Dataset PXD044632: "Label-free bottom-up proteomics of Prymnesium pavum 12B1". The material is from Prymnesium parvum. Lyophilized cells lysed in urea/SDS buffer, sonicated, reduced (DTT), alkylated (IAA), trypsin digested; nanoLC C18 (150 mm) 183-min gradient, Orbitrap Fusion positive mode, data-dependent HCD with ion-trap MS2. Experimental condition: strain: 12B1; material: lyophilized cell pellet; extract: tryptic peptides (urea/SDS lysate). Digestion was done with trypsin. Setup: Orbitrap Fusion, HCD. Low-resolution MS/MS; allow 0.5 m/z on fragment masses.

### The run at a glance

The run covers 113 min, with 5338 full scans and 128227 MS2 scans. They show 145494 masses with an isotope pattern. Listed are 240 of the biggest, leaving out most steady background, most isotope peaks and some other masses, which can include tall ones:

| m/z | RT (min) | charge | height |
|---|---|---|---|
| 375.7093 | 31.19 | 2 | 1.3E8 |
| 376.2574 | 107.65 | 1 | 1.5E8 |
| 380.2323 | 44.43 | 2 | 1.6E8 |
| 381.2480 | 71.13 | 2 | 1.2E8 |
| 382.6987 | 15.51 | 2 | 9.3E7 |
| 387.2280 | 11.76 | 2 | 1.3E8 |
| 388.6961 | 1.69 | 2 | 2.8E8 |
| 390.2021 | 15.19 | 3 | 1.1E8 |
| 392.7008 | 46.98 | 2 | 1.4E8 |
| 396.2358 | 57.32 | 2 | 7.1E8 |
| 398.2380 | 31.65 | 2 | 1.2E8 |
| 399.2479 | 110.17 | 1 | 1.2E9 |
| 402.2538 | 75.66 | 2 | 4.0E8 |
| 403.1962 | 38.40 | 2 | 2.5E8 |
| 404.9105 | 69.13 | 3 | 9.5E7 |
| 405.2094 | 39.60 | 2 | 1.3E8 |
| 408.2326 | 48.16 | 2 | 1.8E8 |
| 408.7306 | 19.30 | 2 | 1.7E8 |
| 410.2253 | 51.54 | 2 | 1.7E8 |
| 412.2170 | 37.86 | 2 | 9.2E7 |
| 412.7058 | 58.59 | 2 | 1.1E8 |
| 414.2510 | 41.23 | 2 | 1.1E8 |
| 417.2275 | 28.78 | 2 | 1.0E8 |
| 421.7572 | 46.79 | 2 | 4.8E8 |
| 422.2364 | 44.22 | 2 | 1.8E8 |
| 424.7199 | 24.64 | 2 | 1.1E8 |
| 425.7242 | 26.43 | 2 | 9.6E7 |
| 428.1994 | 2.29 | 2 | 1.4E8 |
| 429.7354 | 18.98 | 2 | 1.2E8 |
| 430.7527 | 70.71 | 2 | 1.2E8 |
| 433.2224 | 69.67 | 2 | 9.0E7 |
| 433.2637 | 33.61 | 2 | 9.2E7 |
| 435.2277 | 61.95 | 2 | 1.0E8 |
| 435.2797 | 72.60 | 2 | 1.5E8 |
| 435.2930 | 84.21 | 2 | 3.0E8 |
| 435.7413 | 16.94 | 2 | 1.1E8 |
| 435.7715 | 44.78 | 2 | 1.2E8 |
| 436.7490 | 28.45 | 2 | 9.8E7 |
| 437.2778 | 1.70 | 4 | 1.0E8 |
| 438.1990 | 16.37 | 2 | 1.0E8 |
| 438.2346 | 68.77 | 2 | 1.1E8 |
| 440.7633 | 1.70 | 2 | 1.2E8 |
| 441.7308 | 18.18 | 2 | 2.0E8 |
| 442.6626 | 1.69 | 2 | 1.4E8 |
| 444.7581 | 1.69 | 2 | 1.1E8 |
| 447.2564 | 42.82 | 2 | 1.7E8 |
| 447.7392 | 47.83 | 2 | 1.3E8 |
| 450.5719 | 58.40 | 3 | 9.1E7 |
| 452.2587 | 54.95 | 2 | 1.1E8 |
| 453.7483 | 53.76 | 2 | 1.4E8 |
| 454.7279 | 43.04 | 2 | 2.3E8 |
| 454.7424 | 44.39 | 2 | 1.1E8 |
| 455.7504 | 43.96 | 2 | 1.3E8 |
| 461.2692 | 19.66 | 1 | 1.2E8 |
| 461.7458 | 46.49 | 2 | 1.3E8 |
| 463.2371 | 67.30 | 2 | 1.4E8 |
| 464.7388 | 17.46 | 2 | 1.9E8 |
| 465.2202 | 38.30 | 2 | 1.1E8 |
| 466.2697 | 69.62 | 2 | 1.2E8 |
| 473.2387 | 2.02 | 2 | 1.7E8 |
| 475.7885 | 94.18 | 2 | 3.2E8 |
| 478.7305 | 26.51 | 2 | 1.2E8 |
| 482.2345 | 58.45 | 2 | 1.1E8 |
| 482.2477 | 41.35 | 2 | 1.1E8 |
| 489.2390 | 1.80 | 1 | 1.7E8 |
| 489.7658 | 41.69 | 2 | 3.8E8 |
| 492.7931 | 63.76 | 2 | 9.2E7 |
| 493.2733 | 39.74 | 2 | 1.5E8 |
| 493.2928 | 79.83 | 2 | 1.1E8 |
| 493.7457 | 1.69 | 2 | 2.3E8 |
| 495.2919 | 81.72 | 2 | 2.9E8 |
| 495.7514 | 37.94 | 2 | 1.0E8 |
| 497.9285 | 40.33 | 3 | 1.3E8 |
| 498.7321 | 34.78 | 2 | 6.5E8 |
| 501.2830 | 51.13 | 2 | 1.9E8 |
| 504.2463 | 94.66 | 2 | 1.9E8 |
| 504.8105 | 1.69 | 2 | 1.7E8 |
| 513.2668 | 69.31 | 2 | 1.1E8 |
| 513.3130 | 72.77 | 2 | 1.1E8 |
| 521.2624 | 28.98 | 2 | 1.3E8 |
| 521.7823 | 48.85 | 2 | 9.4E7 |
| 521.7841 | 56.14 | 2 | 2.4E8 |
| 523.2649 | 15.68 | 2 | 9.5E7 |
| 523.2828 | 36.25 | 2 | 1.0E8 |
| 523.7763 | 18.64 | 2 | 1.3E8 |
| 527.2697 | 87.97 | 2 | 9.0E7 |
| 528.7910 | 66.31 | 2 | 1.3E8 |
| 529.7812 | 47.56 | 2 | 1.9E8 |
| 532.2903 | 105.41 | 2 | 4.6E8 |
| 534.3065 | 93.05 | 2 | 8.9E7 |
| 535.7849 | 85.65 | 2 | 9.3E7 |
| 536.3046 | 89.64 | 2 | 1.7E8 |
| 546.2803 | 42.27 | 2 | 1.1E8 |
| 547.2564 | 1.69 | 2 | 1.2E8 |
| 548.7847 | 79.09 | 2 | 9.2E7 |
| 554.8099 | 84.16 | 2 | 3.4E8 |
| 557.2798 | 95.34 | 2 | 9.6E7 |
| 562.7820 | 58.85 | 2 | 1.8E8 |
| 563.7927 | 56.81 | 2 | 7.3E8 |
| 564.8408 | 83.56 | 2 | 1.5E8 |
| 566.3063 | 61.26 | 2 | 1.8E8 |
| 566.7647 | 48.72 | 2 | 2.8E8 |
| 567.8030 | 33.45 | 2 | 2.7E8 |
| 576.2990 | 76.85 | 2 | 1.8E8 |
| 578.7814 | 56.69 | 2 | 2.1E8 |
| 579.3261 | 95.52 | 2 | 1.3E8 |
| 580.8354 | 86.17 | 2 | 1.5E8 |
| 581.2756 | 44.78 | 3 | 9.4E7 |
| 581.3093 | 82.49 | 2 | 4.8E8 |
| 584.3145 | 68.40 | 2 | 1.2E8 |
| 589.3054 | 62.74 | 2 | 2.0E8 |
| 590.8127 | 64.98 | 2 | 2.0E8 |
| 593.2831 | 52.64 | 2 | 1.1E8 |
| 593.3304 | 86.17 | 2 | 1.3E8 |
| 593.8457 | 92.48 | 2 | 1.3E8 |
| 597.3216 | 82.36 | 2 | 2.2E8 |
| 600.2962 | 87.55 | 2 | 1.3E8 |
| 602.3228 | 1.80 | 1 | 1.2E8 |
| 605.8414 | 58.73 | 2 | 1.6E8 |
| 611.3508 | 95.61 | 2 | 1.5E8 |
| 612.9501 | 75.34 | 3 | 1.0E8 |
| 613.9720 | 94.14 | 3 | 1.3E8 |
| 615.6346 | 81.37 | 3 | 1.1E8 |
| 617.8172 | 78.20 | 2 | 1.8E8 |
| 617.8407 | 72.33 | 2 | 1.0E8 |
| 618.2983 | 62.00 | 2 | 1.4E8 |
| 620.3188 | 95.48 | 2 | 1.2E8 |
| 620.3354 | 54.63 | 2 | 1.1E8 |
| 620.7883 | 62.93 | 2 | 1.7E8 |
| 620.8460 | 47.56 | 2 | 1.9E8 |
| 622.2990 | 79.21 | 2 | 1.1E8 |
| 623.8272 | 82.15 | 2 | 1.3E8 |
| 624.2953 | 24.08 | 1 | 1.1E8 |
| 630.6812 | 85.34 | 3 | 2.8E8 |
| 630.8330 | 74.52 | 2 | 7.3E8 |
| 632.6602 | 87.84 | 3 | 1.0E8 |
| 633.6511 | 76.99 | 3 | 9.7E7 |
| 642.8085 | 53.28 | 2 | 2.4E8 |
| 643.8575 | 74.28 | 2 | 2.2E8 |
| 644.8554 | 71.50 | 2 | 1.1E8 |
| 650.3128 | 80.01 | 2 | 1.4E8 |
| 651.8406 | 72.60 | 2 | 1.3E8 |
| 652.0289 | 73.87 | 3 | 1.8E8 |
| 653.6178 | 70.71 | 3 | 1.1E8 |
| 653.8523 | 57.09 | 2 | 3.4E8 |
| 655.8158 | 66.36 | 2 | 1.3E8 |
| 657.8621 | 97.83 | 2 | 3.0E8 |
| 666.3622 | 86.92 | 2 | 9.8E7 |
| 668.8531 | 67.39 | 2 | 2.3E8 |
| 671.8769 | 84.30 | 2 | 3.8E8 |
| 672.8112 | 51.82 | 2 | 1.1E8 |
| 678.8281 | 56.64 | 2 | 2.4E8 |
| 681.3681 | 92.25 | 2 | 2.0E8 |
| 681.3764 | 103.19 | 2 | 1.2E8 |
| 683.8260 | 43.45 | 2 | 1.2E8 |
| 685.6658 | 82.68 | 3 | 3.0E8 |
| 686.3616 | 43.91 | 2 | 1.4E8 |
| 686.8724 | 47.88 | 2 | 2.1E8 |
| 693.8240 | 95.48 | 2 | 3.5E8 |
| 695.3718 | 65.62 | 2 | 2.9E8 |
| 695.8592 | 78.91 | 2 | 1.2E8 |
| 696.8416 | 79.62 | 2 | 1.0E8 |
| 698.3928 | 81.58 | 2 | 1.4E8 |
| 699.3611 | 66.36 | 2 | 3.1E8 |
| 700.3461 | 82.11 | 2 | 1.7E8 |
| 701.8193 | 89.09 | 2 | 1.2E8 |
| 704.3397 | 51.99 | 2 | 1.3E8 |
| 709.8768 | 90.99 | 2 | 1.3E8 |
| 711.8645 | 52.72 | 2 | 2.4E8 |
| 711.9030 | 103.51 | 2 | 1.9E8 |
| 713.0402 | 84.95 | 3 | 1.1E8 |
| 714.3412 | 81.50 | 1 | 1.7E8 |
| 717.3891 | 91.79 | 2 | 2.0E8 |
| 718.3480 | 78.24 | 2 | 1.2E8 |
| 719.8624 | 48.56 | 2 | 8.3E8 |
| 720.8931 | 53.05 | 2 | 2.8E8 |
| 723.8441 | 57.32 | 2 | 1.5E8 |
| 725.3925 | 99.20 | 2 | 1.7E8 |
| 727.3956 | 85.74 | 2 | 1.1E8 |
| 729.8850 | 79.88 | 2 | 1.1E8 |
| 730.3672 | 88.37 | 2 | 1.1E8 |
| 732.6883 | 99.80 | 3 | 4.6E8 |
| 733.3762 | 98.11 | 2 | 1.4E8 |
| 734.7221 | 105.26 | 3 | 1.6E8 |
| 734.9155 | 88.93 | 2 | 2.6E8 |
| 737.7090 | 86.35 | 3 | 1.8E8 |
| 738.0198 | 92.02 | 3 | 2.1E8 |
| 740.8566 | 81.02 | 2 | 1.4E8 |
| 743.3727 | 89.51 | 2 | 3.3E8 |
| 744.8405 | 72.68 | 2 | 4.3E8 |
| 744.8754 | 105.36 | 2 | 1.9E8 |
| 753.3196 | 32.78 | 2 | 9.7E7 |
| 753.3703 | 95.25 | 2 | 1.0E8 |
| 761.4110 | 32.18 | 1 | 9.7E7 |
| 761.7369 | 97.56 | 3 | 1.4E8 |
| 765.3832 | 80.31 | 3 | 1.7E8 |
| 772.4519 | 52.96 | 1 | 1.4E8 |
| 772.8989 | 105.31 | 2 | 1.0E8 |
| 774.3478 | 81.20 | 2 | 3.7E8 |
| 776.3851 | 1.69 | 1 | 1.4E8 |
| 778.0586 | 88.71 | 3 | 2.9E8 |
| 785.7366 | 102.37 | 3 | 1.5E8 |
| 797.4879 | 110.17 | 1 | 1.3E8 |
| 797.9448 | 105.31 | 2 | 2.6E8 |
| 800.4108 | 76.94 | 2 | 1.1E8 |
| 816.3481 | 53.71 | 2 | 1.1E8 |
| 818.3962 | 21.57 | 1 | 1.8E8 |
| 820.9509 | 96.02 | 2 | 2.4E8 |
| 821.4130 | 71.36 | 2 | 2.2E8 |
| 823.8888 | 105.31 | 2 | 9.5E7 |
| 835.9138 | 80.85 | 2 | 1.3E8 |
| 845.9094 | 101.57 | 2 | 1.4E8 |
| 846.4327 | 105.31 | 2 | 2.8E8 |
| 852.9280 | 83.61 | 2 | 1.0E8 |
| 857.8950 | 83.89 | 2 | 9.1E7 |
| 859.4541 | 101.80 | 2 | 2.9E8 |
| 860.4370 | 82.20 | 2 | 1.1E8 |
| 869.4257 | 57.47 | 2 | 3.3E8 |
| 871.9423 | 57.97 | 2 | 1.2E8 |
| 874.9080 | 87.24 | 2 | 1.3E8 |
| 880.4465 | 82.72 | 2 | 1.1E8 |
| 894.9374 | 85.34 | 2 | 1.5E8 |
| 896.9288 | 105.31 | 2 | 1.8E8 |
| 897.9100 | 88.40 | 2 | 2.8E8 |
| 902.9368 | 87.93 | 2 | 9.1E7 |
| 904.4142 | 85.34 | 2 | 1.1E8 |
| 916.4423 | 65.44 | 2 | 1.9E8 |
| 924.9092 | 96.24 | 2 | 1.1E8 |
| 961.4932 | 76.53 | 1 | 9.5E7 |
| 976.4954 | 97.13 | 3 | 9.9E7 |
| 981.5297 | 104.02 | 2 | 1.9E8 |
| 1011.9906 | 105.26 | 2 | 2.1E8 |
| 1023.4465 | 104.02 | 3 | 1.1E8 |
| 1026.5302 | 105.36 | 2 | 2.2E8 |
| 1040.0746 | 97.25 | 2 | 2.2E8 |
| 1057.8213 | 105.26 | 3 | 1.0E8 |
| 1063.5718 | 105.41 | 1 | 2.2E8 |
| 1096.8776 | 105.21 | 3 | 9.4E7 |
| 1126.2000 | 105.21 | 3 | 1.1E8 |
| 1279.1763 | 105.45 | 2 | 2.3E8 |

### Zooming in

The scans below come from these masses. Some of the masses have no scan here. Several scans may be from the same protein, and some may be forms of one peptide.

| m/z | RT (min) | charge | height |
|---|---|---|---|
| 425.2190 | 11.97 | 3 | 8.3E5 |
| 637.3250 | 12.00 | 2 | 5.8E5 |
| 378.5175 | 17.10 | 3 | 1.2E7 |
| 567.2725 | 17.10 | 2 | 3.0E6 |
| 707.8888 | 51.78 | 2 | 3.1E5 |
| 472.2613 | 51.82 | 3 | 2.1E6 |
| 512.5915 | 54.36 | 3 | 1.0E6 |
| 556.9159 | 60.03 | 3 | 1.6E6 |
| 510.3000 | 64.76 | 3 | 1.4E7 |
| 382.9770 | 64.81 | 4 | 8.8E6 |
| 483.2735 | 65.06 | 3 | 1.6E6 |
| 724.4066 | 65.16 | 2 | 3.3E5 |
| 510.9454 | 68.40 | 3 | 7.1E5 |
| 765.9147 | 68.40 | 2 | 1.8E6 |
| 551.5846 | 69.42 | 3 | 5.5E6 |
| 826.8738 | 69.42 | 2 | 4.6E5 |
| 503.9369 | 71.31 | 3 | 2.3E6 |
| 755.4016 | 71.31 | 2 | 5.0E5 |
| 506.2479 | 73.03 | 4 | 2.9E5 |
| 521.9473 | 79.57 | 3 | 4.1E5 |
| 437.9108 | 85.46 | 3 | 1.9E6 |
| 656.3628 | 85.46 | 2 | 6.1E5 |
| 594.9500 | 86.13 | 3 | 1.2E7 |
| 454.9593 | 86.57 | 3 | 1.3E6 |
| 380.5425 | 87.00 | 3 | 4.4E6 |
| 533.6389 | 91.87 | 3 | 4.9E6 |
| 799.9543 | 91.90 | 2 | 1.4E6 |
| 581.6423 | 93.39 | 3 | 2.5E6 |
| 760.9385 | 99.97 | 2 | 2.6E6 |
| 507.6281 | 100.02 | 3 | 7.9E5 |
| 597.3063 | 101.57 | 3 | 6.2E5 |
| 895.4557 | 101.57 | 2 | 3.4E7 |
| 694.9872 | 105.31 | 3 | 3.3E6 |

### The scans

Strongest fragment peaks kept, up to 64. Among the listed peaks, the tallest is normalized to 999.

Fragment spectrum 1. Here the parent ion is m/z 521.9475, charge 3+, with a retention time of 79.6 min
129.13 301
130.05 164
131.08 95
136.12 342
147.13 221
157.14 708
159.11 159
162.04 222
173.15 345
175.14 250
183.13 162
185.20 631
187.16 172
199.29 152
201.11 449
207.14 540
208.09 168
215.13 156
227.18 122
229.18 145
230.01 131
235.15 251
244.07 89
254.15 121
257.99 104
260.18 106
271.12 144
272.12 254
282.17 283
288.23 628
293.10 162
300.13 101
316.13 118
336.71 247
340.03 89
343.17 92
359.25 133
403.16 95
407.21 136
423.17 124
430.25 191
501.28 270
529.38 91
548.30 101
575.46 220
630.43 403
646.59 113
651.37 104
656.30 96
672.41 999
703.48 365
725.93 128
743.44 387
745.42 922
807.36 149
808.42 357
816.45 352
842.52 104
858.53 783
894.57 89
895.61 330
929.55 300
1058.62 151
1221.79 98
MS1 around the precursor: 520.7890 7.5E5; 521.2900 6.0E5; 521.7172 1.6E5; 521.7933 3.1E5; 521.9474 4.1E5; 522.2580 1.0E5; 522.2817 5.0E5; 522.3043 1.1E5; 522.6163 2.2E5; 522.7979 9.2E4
Shortlist:
- ISAAYEILGDKDLR | firm, 99%
Annotation:
* 175.14 = y1+
* 288.23 = y2+
* 403.16 = y3+
* 703.48 = y6+
* 816.45 = y7+
* 929.55 = y8+
* 1058.62 = y9+
* 1221.79 = y10+
* 725.93 = y13++
* 201.11 = b2+
* 272.12 = b3+
* 343.17 = b4+
* 157.14 = y1-H2O+
* 183.13 = b2-H2O+
* 254.15 = b3-H2O+
* 173.15 = a2+
* 136.12 = imm. Y

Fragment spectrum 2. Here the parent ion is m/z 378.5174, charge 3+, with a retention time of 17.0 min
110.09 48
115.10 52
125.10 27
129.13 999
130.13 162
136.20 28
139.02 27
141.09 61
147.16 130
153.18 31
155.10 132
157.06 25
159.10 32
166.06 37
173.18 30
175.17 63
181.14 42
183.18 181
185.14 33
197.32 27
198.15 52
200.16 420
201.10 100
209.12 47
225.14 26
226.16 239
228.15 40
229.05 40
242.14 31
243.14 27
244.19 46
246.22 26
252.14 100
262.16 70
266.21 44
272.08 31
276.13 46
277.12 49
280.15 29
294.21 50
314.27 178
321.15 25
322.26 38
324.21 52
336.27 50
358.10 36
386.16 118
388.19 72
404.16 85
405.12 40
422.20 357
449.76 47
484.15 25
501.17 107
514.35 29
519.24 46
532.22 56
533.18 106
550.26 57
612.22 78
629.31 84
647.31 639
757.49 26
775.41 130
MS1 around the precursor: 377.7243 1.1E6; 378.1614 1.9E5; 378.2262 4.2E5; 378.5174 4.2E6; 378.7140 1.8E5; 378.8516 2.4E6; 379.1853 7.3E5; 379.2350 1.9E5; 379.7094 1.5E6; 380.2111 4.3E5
Shortlist:
- MNIKPQC[Carbamidomethyl]DK | firm, 99%
Annotation:
* 147.16 = y1+
* 262.16 = y2+
* 422.20 = y3+
* 550.26 = y4+
* 647.31 = y5+
* 324.21 = y5++
* 775.41 = y6+
* 388.19 = y6++
* 246.22 = b2+
* 129.13 = y1-H2O+
* 404.16 = y3-H2O+
* 533.18 = y4-NH3+
* 629.31 = y5-H2O+
* 228.15 = b2-H2O+

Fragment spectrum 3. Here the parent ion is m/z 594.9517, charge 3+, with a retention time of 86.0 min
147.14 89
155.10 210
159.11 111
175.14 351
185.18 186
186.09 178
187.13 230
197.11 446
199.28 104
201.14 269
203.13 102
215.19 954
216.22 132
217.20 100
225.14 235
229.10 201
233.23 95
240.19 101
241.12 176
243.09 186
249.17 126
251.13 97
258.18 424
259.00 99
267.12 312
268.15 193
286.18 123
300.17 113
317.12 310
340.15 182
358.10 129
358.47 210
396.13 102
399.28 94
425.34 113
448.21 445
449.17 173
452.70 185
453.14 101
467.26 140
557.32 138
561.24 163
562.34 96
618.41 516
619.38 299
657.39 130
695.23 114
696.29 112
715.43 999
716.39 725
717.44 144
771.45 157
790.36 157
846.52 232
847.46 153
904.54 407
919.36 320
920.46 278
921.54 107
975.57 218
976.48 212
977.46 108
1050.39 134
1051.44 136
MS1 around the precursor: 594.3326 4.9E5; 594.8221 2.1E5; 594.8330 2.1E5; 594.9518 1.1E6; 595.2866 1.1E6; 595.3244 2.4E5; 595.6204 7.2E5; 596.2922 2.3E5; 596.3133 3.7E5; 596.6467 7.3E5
Shortlist:
- ELDLAEHEMPGLMAAR | firm, 99%
Annotation:
* 175.14 = y1+
* 317.12 = y3+
* 159.11 = y3++
* 448.21 = y4+
* 561.24 = y5+
* 618.41 = y6+
* 715.43 = y7+
* 358.47 = y7++
* 846.52 = y8+
* 975.57 = y9+
* 243.09 = b2+
* 300.17 = y3-NH3+
* 215.19 = a2+
* 449.17 = y4+ isotope
* 847.46 = y8+ isotope

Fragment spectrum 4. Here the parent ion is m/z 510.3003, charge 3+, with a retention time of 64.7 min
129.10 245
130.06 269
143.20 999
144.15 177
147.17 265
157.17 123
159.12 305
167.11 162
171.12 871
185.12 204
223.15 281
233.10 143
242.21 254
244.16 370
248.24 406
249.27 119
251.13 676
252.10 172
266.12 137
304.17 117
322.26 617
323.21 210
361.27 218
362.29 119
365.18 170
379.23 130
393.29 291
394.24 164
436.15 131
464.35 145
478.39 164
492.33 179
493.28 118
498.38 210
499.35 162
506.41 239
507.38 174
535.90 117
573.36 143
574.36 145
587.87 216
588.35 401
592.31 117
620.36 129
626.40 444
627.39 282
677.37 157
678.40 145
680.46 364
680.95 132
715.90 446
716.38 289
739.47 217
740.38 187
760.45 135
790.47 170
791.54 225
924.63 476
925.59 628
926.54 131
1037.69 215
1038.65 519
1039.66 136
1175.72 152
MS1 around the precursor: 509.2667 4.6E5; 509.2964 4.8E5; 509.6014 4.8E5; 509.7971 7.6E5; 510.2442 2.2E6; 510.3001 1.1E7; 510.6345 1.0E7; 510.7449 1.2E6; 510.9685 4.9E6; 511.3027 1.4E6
Shortlist:
- VAALHLGQLGAHLTK | firm, 99%
Annotation:
* 147.17 = y1+
* 248.24 = y2+
* 361.27 = y3+
* 498.38 = y4+
* 626.40 = y6+
* 739.47 = y7+
* 924.63 = y9+
* 1037.69 = y10+
* 587.87 = y11++
* 715.90 = y14++
* 171.12 = b2+
* 242.21 = b3+
* 492.33 = b5+
* 790.47 = b8+
* 129.10 = y1-H2O+
* 143.20 = a2+
* 464.35 = a5+

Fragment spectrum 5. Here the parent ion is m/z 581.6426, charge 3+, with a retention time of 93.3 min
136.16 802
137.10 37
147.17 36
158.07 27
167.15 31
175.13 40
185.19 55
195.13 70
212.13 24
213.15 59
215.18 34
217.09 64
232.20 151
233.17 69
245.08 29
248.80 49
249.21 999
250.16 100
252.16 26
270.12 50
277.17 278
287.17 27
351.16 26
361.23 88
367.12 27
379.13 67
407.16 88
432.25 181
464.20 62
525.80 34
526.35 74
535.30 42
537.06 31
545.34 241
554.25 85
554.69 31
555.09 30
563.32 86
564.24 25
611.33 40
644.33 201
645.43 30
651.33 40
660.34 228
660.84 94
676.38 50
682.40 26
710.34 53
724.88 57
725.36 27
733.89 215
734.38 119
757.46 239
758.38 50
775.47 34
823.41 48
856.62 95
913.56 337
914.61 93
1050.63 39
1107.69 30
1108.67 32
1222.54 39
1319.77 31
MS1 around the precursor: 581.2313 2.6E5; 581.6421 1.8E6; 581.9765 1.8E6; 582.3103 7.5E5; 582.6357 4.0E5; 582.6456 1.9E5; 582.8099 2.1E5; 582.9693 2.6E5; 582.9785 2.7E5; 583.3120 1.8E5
Shortlist:
- YIFPDGHGVIVLAEGR | firm, 99%
Annotation:
* 175.13 = y1+
* 232.20 = y2+
* 361.23 = y3+
* 432.25 = y4+
* 545.34 = y5+
* 644.33 = y6+
* 757.46 = y7+
* 856.62 = y8+
* 913.56 = y9+
* 1050.63 = y10+
* 525.80 = y10++
* 1107.69 = y11+
* 554.25 = y11++
* 1222.54 = y12+
* 1319.77 = y13+
* 660.34 = y13++
* 733.89 = y14++
* 277.17 = b2+
* 158.07 = y1-NH3+
* 215.18 = y2-NH3+
* 651.33 = y13-H2O++
* 724.88 = y14-H2O++
* 249.21 = a2+
* 136.16 = imm. Y
* 645.43 = y6+ isotope
* 758.38 = y7+ isotope
* 914.61 = y9+ isotope

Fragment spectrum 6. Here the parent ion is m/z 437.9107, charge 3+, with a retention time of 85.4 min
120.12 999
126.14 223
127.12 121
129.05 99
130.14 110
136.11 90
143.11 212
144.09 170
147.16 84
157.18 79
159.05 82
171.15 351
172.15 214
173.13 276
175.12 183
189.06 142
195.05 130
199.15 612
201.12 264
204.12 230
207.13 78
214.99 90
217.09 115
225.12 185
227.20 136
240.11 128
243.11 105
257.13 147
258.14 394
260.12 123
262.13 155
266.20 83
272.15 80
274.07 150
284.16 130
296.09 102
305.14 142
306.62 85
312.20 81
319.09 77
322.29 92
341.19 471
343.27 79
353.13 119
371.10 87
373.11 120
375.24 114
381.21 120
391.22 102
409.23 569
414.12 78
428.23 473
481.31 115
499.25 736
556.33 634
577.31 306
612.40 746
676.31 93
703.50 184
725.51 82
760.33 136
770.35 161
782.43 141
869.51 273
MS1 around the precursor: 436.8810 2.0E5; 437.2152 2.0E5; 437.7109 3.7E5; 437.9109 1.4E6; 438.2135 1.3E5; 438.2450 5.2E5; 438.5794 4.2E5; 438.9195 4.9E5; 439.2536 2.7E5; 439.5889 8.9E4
Shortlist:
- ESLLSGLLASHGK | firm, 99%
Annotation:
* 147.16 = y1+
* 204.12 = y2+
* 341.19 = y3+
* 171.15 = y3++
* 428.23 = y4+
* 499.25 = y5+
* 612.40 = y6+
* 306.62 = y6++
* 725.51 = y7+
* 782.43 = y8+
* 869.51 = y9+
* 217.09 = b2+
* 130.14 = y1-NH3+
* 312.20 = b3-H2O+
* 189.06 = a2+

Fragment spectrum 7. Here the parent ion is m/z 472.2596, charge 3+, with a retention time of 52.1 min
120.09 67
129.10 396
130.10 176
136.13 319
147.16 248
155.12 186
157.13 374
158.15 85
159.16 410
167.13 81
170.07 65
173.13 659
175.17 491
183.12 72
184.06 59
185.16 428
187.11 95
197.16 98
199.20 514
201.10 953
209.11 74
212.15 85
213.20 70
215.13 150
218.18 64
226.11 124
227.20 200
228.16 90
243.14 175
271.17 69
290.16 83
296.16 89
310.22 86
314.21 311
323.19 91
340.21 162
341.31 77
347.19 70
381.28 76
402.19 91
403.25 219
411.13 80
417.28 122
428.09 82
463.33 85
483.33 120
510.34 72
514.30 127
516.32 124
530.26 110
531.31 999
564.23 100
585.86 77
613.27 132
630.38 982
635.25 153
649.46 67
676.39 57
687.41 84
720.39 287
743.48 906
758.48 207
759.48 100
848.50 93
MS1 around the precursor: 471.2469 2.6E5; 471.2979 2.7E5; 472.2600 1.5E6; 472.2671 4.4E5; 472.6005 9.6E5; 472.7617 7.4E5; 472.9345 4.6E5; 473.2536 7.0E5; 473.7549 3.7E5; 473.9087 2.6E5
Shortlist:
- KVAALPSLAGC[Carbamidomethyl]EAK | firm, 99%
Annotation:
* 147.16 = y1+
* 218.18 = y2+
* 347.19 = y3+
* 564.23 = y5+
* 635.25 = y6+
* 483.33 = b5+
* 129.10 = y1-H2O+
* 649.46 = b7-H2O+
* 417.28 = b9-H2O++
* 271.17 = a3+

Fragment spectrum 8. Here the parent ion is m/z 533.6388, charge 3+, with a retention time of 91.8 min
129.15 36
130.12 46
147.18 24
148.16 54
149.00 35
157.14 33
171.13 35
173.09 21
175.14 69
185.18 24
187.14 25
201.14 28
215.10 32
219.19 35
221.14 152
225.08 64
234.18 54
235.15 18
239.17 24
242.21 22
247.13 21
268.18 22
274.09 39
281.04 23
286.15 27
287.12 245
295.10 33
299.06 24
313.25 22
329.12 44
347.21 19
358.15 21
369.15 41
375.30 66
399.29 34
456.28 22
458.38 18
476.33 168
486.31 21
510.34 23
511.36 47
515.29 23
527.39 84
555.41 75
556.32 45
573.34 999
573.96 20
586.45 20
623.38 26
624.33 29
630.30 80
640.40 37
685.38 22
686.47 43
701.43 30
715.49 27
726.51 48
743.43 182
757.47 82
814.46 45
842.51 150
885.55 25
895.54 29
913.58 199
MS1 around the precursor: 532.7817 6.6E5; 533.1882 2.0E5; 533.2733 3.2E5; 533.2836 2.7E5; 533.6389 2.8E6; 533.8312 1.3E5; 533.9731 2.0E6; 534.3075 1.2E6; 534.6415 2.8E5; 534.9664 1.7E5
Shortlist:
- DGTLKDIVAIPTSIR | firm, 99%
Annotation:
* 175.14 = y1+
* 375.30 = y3+
* 476.33 = y4+
* 573.34 = y5+
* 287.12 = y5++
* 686.47 = y6+
* 757.47 = y7+
* 173.09 = b2+
* 274.09 = b3+
* 515.29 = b5+
* 630.30 = b6+
* 743.43 = b7+
* 842.51 = b8+
* 913.58 = b9+
* 157.14 = y1-H2O+
* 555.41 = y5-H2O+
* 895.54 = b9-H2O+

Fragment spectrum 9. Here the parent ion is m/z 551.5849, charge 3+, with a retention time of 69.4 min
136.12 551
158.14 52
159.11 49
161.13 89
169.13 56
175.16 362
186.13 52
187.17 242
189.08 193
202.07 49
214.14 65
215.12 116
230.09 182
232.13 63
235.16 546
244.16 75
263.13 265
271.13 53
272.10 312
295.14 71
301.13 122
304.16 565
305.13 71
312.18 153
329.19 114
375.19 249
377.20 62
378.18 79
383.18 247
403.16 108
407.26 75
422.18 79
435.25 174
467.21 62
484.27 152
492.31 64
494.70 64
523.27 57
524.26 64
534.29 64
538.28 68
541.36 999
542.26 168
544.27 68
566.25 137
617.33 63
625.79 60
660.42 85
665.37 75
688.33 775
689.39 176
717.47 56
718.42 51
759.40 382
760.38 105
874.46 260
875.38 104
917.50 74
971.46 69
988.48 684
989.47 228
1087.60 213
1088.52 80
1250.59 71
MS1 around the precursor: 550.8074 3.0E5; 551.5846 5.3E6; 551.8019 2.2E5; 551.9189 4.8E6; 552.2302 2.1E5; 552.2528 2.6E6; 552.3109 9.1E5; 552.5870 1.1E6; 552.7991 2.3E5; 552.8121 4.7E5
Shortlist:
- MGDVYVNDAFGTAHR | firm, 99%
Annotation:
* 175.16 = y1+
* 312.18 = y2+
* 383.18 = y3+
* 484.27 = y4+
* 541.36 = y5+
* 271.13 = y5++
* 688.33 = y6+
* 759.40 = y7+
* 874.46 = y8+
* 988.48 = y9+
* 494.70 = y9++
* 1087.60 = y10+
* 544.27 = y10++
* 1250.59 = y11+
* 625.79 = y11++
* 189.08 = b2+
* 304.16 = b3+
* 403.16 = b4+
* 566.25 = b5+
* 665.37 = b6+
* 158.14 = y1-NH3+
* 295.14 = y2-NH3+
* 467.21 = y4-NH3+
* 523.27 = y5-H2O+
* 524.26 = y5-NH3+
* 971.46 = y9-NH3+
* 161.13 = a2+
* 375.19 = a4+
* 538.28 = a5+
* 136.12 = imm. Y
* 542.26 = y5+ isotope
* 689.39 = y6+ isotope
* 760.38 = y7+ isotope
* 875.38 = y8+ isotope
* 989.47 = y9+ isotope
* 1088.52 = y10+ isotope

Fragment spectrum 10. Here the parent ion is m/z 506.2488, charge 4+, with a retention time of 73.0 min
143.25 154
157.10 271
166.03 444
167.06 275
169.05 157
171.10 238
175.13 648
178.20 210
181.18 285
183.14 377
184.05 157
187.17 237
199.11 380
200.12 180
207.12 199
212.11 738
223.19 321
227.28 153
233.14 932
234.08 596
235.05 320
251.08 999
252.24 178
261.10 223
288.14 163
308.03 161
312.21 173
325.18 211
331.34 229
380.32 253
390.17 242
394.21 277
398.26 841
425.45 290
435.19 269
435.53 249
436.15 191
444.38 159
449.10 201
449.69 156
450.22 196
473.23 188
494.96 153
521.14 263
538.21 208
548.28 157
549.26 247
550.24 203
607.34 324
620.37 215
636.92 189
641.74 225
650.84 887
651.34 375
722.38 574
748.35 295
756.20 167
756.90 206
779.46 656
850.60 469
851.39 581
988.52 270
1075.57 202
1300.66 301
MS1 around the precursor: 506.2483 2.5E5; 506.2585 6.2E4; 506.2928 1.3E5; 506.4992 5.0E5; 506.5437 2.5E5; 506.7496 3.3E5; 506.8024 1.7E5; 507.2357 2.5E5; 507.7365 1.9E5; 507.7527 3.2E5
Shortlist:
- LFLHPNPGASHEDGDFLR | firm, 98%
Annotation:
* 175.13 = y1+
* 288.14 = y2+
* 435.19 = y3+
* 607.34 = y5+
* 851.39 = y7+
* 988.52 = y8+
* 494.96 = y8++
* 1075.57 = y9+
* 538.21 = y9++
* 261.10 = b2+
* 157.10 = y1-H2O+
* 233.14 = a2+
* 650.84 = y12++ or b12++
* 722.38 = y6+ or b6+
* 1300.66 = b12+ or y12+

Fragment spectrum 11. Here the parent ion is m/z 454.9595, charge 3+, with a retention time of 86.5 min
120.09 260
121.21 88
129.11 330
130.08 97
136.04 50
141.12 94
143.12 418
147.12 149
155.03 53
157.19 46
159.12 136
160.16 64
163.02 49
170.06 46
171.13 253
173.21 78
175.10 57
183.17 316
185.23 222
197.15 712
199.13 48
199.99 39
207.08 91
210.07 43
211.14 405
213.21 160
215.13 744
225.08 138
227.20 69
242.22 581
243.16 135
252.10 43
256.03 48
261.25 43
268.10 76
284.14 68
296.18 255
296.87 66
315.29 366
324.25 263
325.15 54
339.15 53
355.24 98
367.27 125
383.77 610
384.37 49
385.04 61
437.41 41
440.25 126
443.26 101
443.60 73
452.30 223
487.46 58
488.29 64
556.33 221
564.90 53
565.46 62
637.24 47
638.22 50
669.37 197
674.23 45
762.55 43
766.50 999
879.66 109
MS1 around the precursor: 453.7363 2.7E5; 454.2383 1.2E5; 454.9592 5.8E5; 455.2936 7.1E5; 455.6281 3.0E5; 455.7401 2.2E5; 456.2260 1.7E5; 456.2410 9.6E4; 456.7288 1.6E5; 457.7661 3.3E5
Shortlist:
- ELAAVLPLLKPAK | firm, 99%
Annotation:
* 147.12 = y1+
* 315.29 = y3+
* 443.26 = y4+
* 556.33 = y5+
* 669.37 = y6+
* 766.50 = y7+
* 383.77 = y7++
* 879.66 = y8+
* 440.25 = y8++
* 129.11 = y1-H2O+
* 225.08 = b2-H2O+
* 296.18 = b3-H2O+
* 367.27 = b4-H2O+
* 215.13 = a2+

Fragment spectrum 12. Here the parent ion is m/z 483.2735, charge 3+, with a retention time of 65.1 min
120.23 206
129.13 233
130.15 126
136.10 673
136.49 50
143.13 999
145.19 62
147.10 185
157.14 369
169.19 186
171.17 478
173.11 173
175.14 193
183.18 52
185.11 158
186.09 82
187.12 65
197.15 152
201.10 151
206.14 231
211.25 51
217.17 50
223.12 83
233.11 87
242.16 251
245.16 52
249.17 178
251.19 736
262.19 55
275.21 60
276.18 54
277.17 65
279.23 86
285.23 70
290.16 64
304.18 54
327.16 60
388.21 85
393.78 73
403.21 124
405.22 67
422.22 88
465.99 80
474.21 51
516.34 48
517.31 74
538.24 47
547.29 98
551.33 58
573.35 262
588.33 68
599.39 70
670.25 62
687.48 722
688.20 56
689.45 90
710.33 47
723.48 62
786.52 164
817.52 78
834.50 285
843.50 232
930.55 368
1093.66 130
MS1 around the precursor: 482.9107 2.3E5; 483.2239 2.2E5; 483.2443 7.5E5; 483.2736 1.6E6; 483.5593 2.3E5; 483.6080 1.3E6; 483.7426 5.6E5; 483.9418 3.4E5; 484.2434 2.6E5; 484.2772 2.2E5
Shortlist:
- GLALYSGPTAELKK | firm, 99%
Annotation:
* 147.10 = y1+
* 275.21 = y2+
* 388.21 = y3+
* 517.31 = y4+
* 588.33 = y5+
* 689.45 = y6+
* 786.52 = y7+
* 393.78 = y7++
* 843.50 = y8+
* 930.55 = y9+
* 465.99 = y9++
* 1093.66 = y10+
* 547.29 = y10++
* 403.21 = y11+++
* 171.17 = b2+
* 242.16 = b3+
* 129.13 = y1-H2O+
* 143.13 = a2+
* 422.22 = y8++ or b9-H2O++
* 136.10 = imm. Y

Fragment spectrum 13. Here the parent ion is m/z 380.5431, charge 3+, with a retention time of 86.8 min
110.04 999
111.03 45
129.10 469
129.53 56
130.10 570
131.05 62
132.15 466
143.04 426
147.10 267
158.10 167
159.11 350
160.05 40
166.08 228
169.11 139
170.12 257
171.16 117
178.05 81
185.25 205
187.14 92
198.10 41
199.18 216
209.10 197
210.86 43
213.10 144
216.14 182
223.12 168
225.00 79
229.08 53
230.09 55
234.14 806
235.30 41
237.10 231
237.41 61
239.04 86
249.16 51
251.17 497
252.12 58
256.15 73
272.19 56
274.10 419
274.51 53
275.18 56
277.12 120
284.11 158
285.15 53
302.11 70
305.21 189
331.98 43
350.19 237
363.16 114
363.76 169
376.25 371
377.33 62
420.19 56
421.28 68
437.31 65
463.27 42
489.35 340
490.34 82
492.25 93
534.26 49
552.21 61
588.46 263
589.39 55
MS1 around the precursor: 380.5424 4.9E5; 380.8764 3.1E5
Shortlist:
- DWLHVIAASK | firm, 99%
Annotation:
* 147.10 = y1+
* 234.14 = y2+
* 305.21 = y3+
* 376.25 = y4+
* 489.35 = y5+
* 588.46 = y6+
* 363.16 = y7++
* 302.11 = b2+
* 552.21 = b4+
* 129.10 = y1-H2O+
* 216.14 = y2-H2O+
* 284.11 = b2-H2O+
* 534.26 = b4-H2O+
* 274.10 = a2+
* 110.04 = imm. H
* 159.11 = imm. W
* 377.33 = y4+ isotope
* 490.34 = y5+ isotope
* 589.39 = y6+ isotope

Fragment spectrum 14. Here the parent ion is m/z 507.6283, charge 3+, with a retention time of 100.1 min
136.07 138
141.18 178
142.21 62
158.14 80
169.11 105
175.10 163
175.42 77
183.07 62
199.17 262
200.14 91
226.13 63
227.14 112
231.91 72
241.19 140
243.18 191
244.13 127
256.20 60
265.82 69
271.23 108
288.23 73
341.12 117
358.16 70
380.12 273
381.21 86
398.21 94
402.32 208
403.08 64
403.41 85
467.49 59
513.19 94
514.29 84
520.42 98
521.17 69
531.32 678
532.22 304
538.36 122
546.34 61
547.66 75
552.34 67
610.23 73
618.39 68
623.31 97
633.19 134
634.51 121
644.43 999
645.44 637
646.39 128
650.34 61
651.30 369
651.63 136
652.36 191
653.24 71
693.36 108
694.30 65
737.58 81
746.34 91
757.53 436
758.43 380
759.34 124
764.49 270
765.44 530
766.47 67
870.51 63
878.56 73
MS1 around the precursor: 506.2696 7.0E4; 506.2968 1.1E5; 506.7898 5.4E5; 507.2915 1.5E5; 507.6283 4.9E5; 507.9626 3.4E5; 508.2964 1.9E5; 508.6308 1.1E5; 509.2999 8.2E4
Shortlist:
- APPQGSIILLENLR | firm, 99%
Annotation:
* 175.10 = y1+
* 288.23 = y2+
* 402.32 = y3+
* 531.32 = y4+
* 644.43 = y5+
* 757.53 = y6+
* 870.51 = y7+
* 169.11 = b2+
* 538.36 = b6+
* 651.30 = b7+
* 764.49 = b8+
* 158.14 = y1-NH3+
* 271.23 = y2-NH3+
* 141.18 = a2+
* 532.22 = y4+ isotope

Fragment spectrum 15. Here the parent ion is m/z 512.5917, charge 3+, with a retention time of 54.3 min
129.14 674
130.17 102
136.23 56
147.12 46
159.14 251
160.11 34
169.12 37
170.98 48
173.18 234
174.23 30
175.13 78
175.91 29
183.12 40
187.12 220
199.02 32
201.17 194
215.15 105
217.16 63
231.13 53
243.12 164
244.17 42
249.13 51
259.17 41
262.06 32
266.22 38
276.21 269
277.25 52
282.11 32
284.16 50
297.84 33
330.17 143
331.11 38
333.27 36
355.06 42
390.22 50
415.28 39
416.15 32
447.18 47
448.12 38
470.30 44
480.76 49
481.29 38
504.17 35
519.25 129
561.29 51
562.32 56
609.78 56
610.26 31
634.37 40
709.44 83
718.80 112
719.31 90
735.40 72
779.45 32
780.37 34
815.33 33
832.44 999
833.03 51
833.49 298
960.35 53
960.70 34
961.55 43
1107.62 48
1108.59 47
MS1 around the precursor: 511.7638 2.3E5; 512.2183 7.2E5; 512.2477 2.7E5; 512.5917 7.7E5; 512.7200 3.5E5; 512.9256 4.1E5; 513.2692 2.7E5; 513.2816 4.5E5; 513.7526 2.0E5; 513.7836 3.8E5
Shortlist:
- VSLEFKPTDENTR | firm, 99%
Annotation:
* 175.13 = y1+
* 276.21 = y2+
* 390.22 = y3+
* 519.25 = y4+
* 634.37 = y5+
* 735.40 = y6+
* 832.44 = y7+
* 480.76 = y8++
* 1107.62 = y9+
* 718.80 = y12++
* 187.12 = b2+
* 215.15 = b4++
* 259.17 = y2-NH3+
* 815.33 = y7-NH3+
* 169.12 = b2-H2O+
* 159.14 = a2+

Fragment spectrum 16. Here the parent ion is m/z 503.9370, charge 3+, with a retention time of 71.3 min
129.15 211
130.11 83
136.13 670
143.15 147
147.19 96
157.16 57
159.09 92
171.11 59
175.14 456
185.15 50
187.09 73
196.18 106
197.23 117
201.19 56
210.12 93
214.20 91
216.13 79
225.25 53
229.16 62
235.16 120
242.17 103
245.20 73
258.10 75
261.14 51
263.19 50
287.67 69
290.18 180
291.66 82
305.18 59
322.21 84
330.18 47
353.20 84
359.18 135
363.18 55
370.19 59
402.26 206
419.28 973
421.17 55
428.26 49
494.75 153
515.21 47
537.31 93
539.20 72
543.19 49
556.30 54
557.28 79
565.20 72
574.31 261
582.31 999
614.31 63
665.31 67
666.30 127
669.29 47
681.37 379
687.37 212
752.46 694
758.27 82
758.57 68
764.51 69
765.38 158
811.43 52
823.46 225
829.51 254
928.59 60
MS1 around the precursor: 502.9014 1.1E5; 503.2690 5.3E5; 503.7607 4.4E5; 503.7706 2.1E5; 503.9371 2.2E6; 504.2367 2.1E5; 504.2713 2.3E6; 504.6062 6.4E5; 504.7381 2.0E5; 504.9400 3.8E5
Shortlist:
- SKTEQLAAVYPFR | firm, 99%
Annotation:
* 175.14 = y1+
* 322.21 = y2+
* 419.28 = y3+
* 210.12 = y3++
* 582.31 = y4+
* 291.66 = y4++
* 681.37 = y5+
* 752.46 = y6+
* 823.46 = y7+
* 216.13 = b2+
* 159.09 = b3++
* 574.31 = b5+
* 287.67 = b5++
* 687.37 = b6+
* 829.51 = b8+
* 928.59 = b9+
* 157.16 = y1-H2O+
* 305.18 = y2-NH3+
* 402.26 = y3-NH3+
* 428.26 = b4-H2O+
* 556.30 = b5-H2O+
* 557.28 = b5-NH3+
* 811.43 = b8-H2O+
* 537.31 = b10-H2O++
* 136.13 = imm. Y

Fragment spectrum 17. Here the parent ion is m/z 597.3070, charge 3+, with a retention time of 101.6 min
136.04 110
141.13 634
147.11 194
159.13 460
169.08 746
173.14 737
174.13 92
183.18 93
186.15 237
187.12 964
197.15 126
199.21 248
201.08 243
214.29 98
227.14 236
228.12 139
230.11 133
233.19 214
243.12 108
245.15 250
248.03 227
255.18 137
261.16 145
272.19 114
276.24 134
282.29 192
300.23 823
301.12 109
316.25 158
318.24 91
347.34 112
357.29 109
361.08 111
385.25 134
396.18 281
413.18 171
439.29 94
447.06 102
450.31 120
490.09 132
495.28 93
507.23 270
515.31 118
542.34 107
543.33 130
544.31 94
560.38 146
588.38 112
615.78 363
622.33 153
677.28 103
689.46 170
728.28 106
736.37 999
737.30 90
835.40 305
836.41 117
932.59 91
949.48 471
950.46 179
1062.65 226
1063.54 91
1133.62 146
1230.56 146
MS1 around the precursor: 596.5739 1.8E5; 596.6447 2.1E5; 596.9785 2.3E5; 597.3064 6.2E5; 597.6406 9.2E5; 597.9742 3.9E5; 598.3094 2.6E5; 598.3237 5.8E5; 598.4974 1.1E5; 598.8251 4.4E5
Shortlist:
- GELLFPAINVNDC[Carbamidomethyl]VTK | firm, 99%
Annotation:
* 147.11 = y1+
* 347.34 = y3+
* 507.23 = y4+
* 622.33 = y5+
* 736.37 = y6+
* 835.40 = y7+
* 949.48 = y8+
* 1062.65 = y9+
* 1133.62 = y10+
* 1230.56 = y11+
* 615.78 = y11++
* 689.46 = y12++
* 187.12 = b2+
* 300.23 = b3+
* 413.18 = b4+
* 560.38 = b5+
* 728.28 = b7+
* 169.08 = b2-H2O+
* 542.34 = b5-H2O+
* 159.13 = a2+
* 272.19 = a3+
* 385.25 = a4+
* 737.30 = y6+ isotope
* 836.41 = y7+ isotope
* 950.46 = y8+ isotope
* 1063.54 = y9+ isotope

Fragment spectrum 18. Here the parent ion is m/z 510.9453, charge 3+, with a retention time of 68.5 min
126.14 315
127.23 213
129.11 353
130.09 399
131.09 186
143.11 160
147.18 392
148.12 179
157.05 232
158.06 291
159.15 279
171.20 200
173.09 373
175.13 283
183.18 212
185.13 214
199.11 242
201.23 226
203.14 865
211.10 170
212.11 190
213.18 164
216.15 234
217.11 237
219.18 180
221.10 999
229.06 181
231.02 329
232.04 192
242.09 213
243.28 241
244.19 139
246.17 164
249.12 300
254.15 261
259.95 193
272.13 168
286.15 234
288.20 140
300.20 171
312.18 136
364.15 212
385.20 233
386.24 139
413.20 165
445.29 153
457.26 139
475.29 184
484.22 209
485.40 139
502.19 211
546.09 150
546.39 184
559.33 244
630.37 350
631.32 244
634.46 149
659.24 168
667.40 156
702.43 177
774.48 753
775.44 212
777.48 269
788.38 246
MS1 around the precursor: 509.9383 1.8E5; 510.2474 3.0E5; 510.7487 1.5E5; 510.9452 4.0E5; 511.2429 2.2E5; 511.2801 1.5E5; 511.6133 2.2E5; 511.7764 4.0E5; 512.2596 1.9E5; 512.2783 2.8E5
Shortlist:
- MVVTAIGASAANQAVK | firm, 99%
Annotation:
* 147.18 = y1+
* 246.17 = y2+
* 445.29 = y4+
* 559.33 = y5+
* 630.37 = y6+
* 788.38 = y8+
* 231.02 = b2+
* 502.19 = b5+
* 129.11 = y1-H2O+
* 312.18 = b3-H2O+
* 413.20 = b4-H2O+
* 484.22 = b5-H2O+
* 203.14 = a2+

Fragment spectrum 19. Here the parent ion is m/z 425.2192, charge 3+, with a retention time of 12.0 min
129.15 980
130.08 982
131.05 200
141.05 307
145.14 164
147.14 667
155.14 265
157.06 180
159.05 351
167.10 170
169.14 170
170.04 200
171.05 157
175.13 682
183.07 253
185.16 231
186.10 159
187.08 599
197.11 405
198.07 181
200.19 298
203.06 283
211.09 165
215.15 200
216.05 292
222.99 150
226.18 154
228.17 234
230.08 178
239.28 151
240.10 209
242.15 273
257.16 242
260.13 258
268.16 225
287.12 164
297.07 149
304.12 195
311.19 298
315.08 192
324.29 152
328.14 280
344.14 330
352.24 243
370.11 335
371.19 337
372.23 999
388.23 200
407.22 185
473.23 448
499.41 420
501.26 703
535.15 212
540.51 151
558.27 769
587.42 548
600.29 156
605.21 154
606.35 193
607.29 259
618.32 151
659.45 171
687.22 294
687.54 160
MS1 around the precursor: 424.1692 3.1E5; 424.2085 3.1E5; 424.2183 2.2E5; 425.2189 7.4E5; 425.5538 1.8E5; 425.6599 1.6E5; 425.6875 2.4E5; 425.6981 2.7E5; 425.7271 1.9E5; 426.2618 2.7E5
Shortlist:
- RASGEGEAQQLK | firm, 99%
Annotation:
* 147.14 = y1+
* 260.13 = y2+
* 388.23 = y3+
* 587.42 = y5+
* 228.17 = b2+
* 372.23 = b4+
* 501.26 = b5+
* 558.27 = b6+
* 344.14 = b7++
* 211.09 = b2-NH3+
* 200.19 = a2+
* 129.15 = a1+ or y1-H2O+

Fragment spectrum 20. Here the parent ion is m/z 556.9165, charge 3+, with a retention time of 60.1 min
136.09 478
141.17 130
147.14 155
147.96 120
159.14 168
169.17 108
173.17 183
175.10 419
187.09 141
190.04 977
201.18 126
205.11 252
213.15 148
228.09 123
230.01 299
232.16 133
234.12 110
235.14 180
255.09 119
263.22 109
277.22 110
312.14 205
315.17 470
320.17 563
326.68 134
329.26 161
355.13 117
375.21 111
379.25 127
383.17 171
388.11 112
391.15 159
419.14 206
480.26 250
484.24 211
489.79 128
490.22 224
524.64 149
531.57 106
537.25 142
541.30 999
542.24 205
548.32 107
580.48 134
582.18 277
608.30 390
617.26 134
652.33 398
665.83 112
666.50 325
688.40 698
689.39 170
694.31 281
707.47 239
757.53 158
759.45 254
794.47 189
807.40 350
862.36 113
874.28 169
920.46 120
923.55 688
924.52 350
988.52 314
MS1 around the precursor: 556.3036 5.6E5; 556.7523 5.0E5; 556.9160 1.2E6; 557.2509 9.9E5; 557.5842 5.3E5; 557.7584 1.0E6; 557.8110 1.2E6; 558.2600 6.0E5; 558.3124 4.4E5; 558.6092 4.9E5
Relative to scan 9, this peptide measures about 15.99 Da heavier. The peaks in common include that scan's y1+, y2+, y3+, y4+, y5+, y6+, y7+ and y9+. Moved by the same mass: scan 9's b2+ to 205.11, b3+ to 320.17, b4+ to 419.14, b5+ to 582.18.
Shortlist:
- M[Oxidation]GDVYVNDAFGTAHR | firm, 99%
Annotation:
* 175.10 = y1+
* 312.14 = y2+
* 383.17 = y3+
* 484.24 = y4+
* 541.30 = y5+
* 688.40 = y6+
* 759.45 = y7+
* 988.52 = y9+
* 205.11 = b2+
* 320.17 = b3+
* 419.14 = b4+
* 582.18 = b5+
* 187.09 = b2-H2O+
* 391.15 = a4+
* 136.09 = imm. Y
* 542.24 = y5+ isotope
* 689.39 = y6+ isotope

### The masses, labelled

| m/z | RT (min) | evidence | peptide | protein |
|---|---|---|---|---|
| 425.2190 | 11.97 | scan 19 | RASGEGEAQQLK | DNA/RNA-binding protein Alba-like domain-containing protein (A0AB34J9Y3) |
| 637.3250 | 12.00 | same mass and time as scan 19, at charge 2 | RASGEGEAQQLK | DNA/RNA-binding protein Alba-like domain-containing protein (A0AB34J9Y3) |
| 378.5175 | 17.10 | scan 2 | MNIKPQC[Carbamidomethyl]DK | a variant or close relative of Multifunctional fusion protein (A0AB34JV15) |
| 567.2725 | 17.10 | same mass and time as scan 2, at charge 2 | MNIKPQC[Carbamidomethyl]DK | a variant or close relative of Multifunctional fusion protein (A0AB34JV15) |
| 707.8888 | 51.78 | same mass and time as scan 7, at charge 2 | KVAALPSLAGC[Carbamidomethyl]EAK | ribose-5-phosphate isomerase (A0AB34JFN7) |
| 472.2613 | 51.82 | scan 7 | KVAALPSLAGC[Carbamidomethyl]EAK | ribose-5-phosphate isomerase (A0AB34JFN7) |
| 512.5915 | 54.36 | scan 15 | VSLEFKPTDENTR | Ribokinase (A0AB34IJ21) |
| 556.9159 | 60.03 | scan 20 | M[Oxidation]GDVYVNDAFGTAHR | Multifunctional fusion protein (A0AB34JV15) |
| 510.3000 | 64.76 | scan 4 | VAALHLGQLGAHLTK | Multifunctional fusion protein (A0AB34JV15) |
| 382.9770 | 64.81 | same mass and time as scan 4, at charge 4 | VAALHLGQLGAHLTK | Multifunctional fusion protein (A0AB34JV15) |
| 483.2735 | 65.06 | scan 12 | GLALYSGPTAELKK | Rab GDP dissociation inhibitor (A0AB34J913) |
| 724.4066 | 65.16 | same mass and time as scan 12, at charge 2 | GLALYSGPTAELKK | Rab GDP dissociation inhibitor (A0AB34J913) |
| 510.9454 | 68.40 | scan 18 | MVVTAIGASAANQAVK | DNA/RNA-binding protein Alba-like domain-containing protein (A0AB34J9Y3) |
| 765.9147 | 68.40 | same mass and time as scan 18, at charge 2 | MVVTAIGASAANQAVK | DNA/RNA-binding protein Alba-like domain-containing protein (A0AB34J9Y3) |
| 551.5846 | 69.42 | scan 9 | MGDVYVNDAFGTAHR | Multifunctional fusion protein (A0AB34JV15) |
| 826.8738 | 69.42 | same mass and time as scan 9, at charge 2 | MGDVYVNDAFGTAHR | Multifunctional fusion protein (A0AB34JV15) |
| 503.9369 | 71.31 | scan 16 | SKTEQLAAVYPFR | V-type proton ATPase subunit C (A0AB34ITP9) |
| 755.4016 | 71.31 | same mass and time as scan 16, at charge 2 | SKTEQLAAVYPFR | V-type proton ATPase subunit C (A0AB34ITP9) |
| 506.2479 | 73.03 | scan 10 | LFLHPNPGASHEDGDFLR | glutamine--tRNA ligase (A0AB34JJC6) |
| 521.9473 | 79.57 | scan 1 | ISAAYEILGDKDLR | J domain-containing protein (A0AB34IV75) |
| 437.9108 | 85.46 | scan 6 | ESLLSGLLASHGK | Rab GDP dissociation inhibitor (A0AB34J913) |
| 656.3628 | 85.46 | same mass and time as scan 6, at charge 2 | ESLLSGLLASHGK | Rab GDP dissociation inhibitor (A0AB34J913) |
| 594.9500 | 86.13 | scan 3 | ELDLAEHEMPGLMAAR | Multifunctional fusion protein (A0AB34JV15) |
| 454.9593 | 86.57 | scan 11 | ELAAVLPLLKPAK | Rab GDP dissociation inhibitor (A0AB34J913) |
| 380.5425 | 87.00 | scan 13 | DWLHVIAASK | Large ribosomal subunit protein eL22 (A0AB34JNE2) |
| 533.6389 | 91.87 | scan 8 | DGTLKDIVAIPTSIR | ribose-5-phosphate isomerase (A0AB34JFN7) |
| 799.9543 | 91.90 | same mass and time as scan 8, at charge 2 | DGTLKDIVAIPTSIR | ribose-5-phosphate isomerase (A0AB34JFN7) |
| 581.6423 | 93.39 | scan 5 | YIFPDGHGVIVLAEGR | Multifunctional fusion protein (A0AB34JV15) |
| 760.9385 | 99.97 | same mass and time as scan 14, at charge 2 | APPQGSIILLENLR | Multifunctional fusion protein (A0AB34JV15) |
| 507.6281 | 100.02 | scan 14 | APPQGSIILLENLR | Multifunctional fusion protein (A0AB34JV15) |
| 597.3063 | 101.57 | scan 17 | GELLFPAINVNDC[Carbamidomethyl]VTK | Multifunctional fusion protein (A0AB34JV15) |
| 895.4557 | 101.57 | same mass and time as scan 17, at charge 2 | GELLFPAINVNDC[Carbamidomethyl]VTK | Multifunctional fusion protein (A0AB34JV15) |
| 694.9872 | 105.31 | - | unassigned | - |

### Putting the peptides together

- Scans 2, 3, 4, 5, 9, 14, 17 and 20: 7 peptides of Multifunctional fusion protein (AB1Y20_019795, A0AB34JV15) or of its close relatives.
- Scans 6, 11 and 12: 3 peptides of Rab GDP dissociation inhibitor (AB1Y20_003888, A0AB34J913). These scans cover residues 49-61, 234-247 and 424-436 of its 492 residues.
- Scans 7 and 8: 2 peptides of ribose-5-phosphate isomerase (AB1Y20_023085, A0AB34JFN7). These scans cover residues 83-97 and 189-202 of its 278 residues.
- Scans 18 and 19: 2 peptides of DNA/RNA-binding protein Alba-like domain-containing protein (AB1Y20_002190, A0AB34J9Y3). These scans cover residues 123-134 and 158-173 of its 222 residues.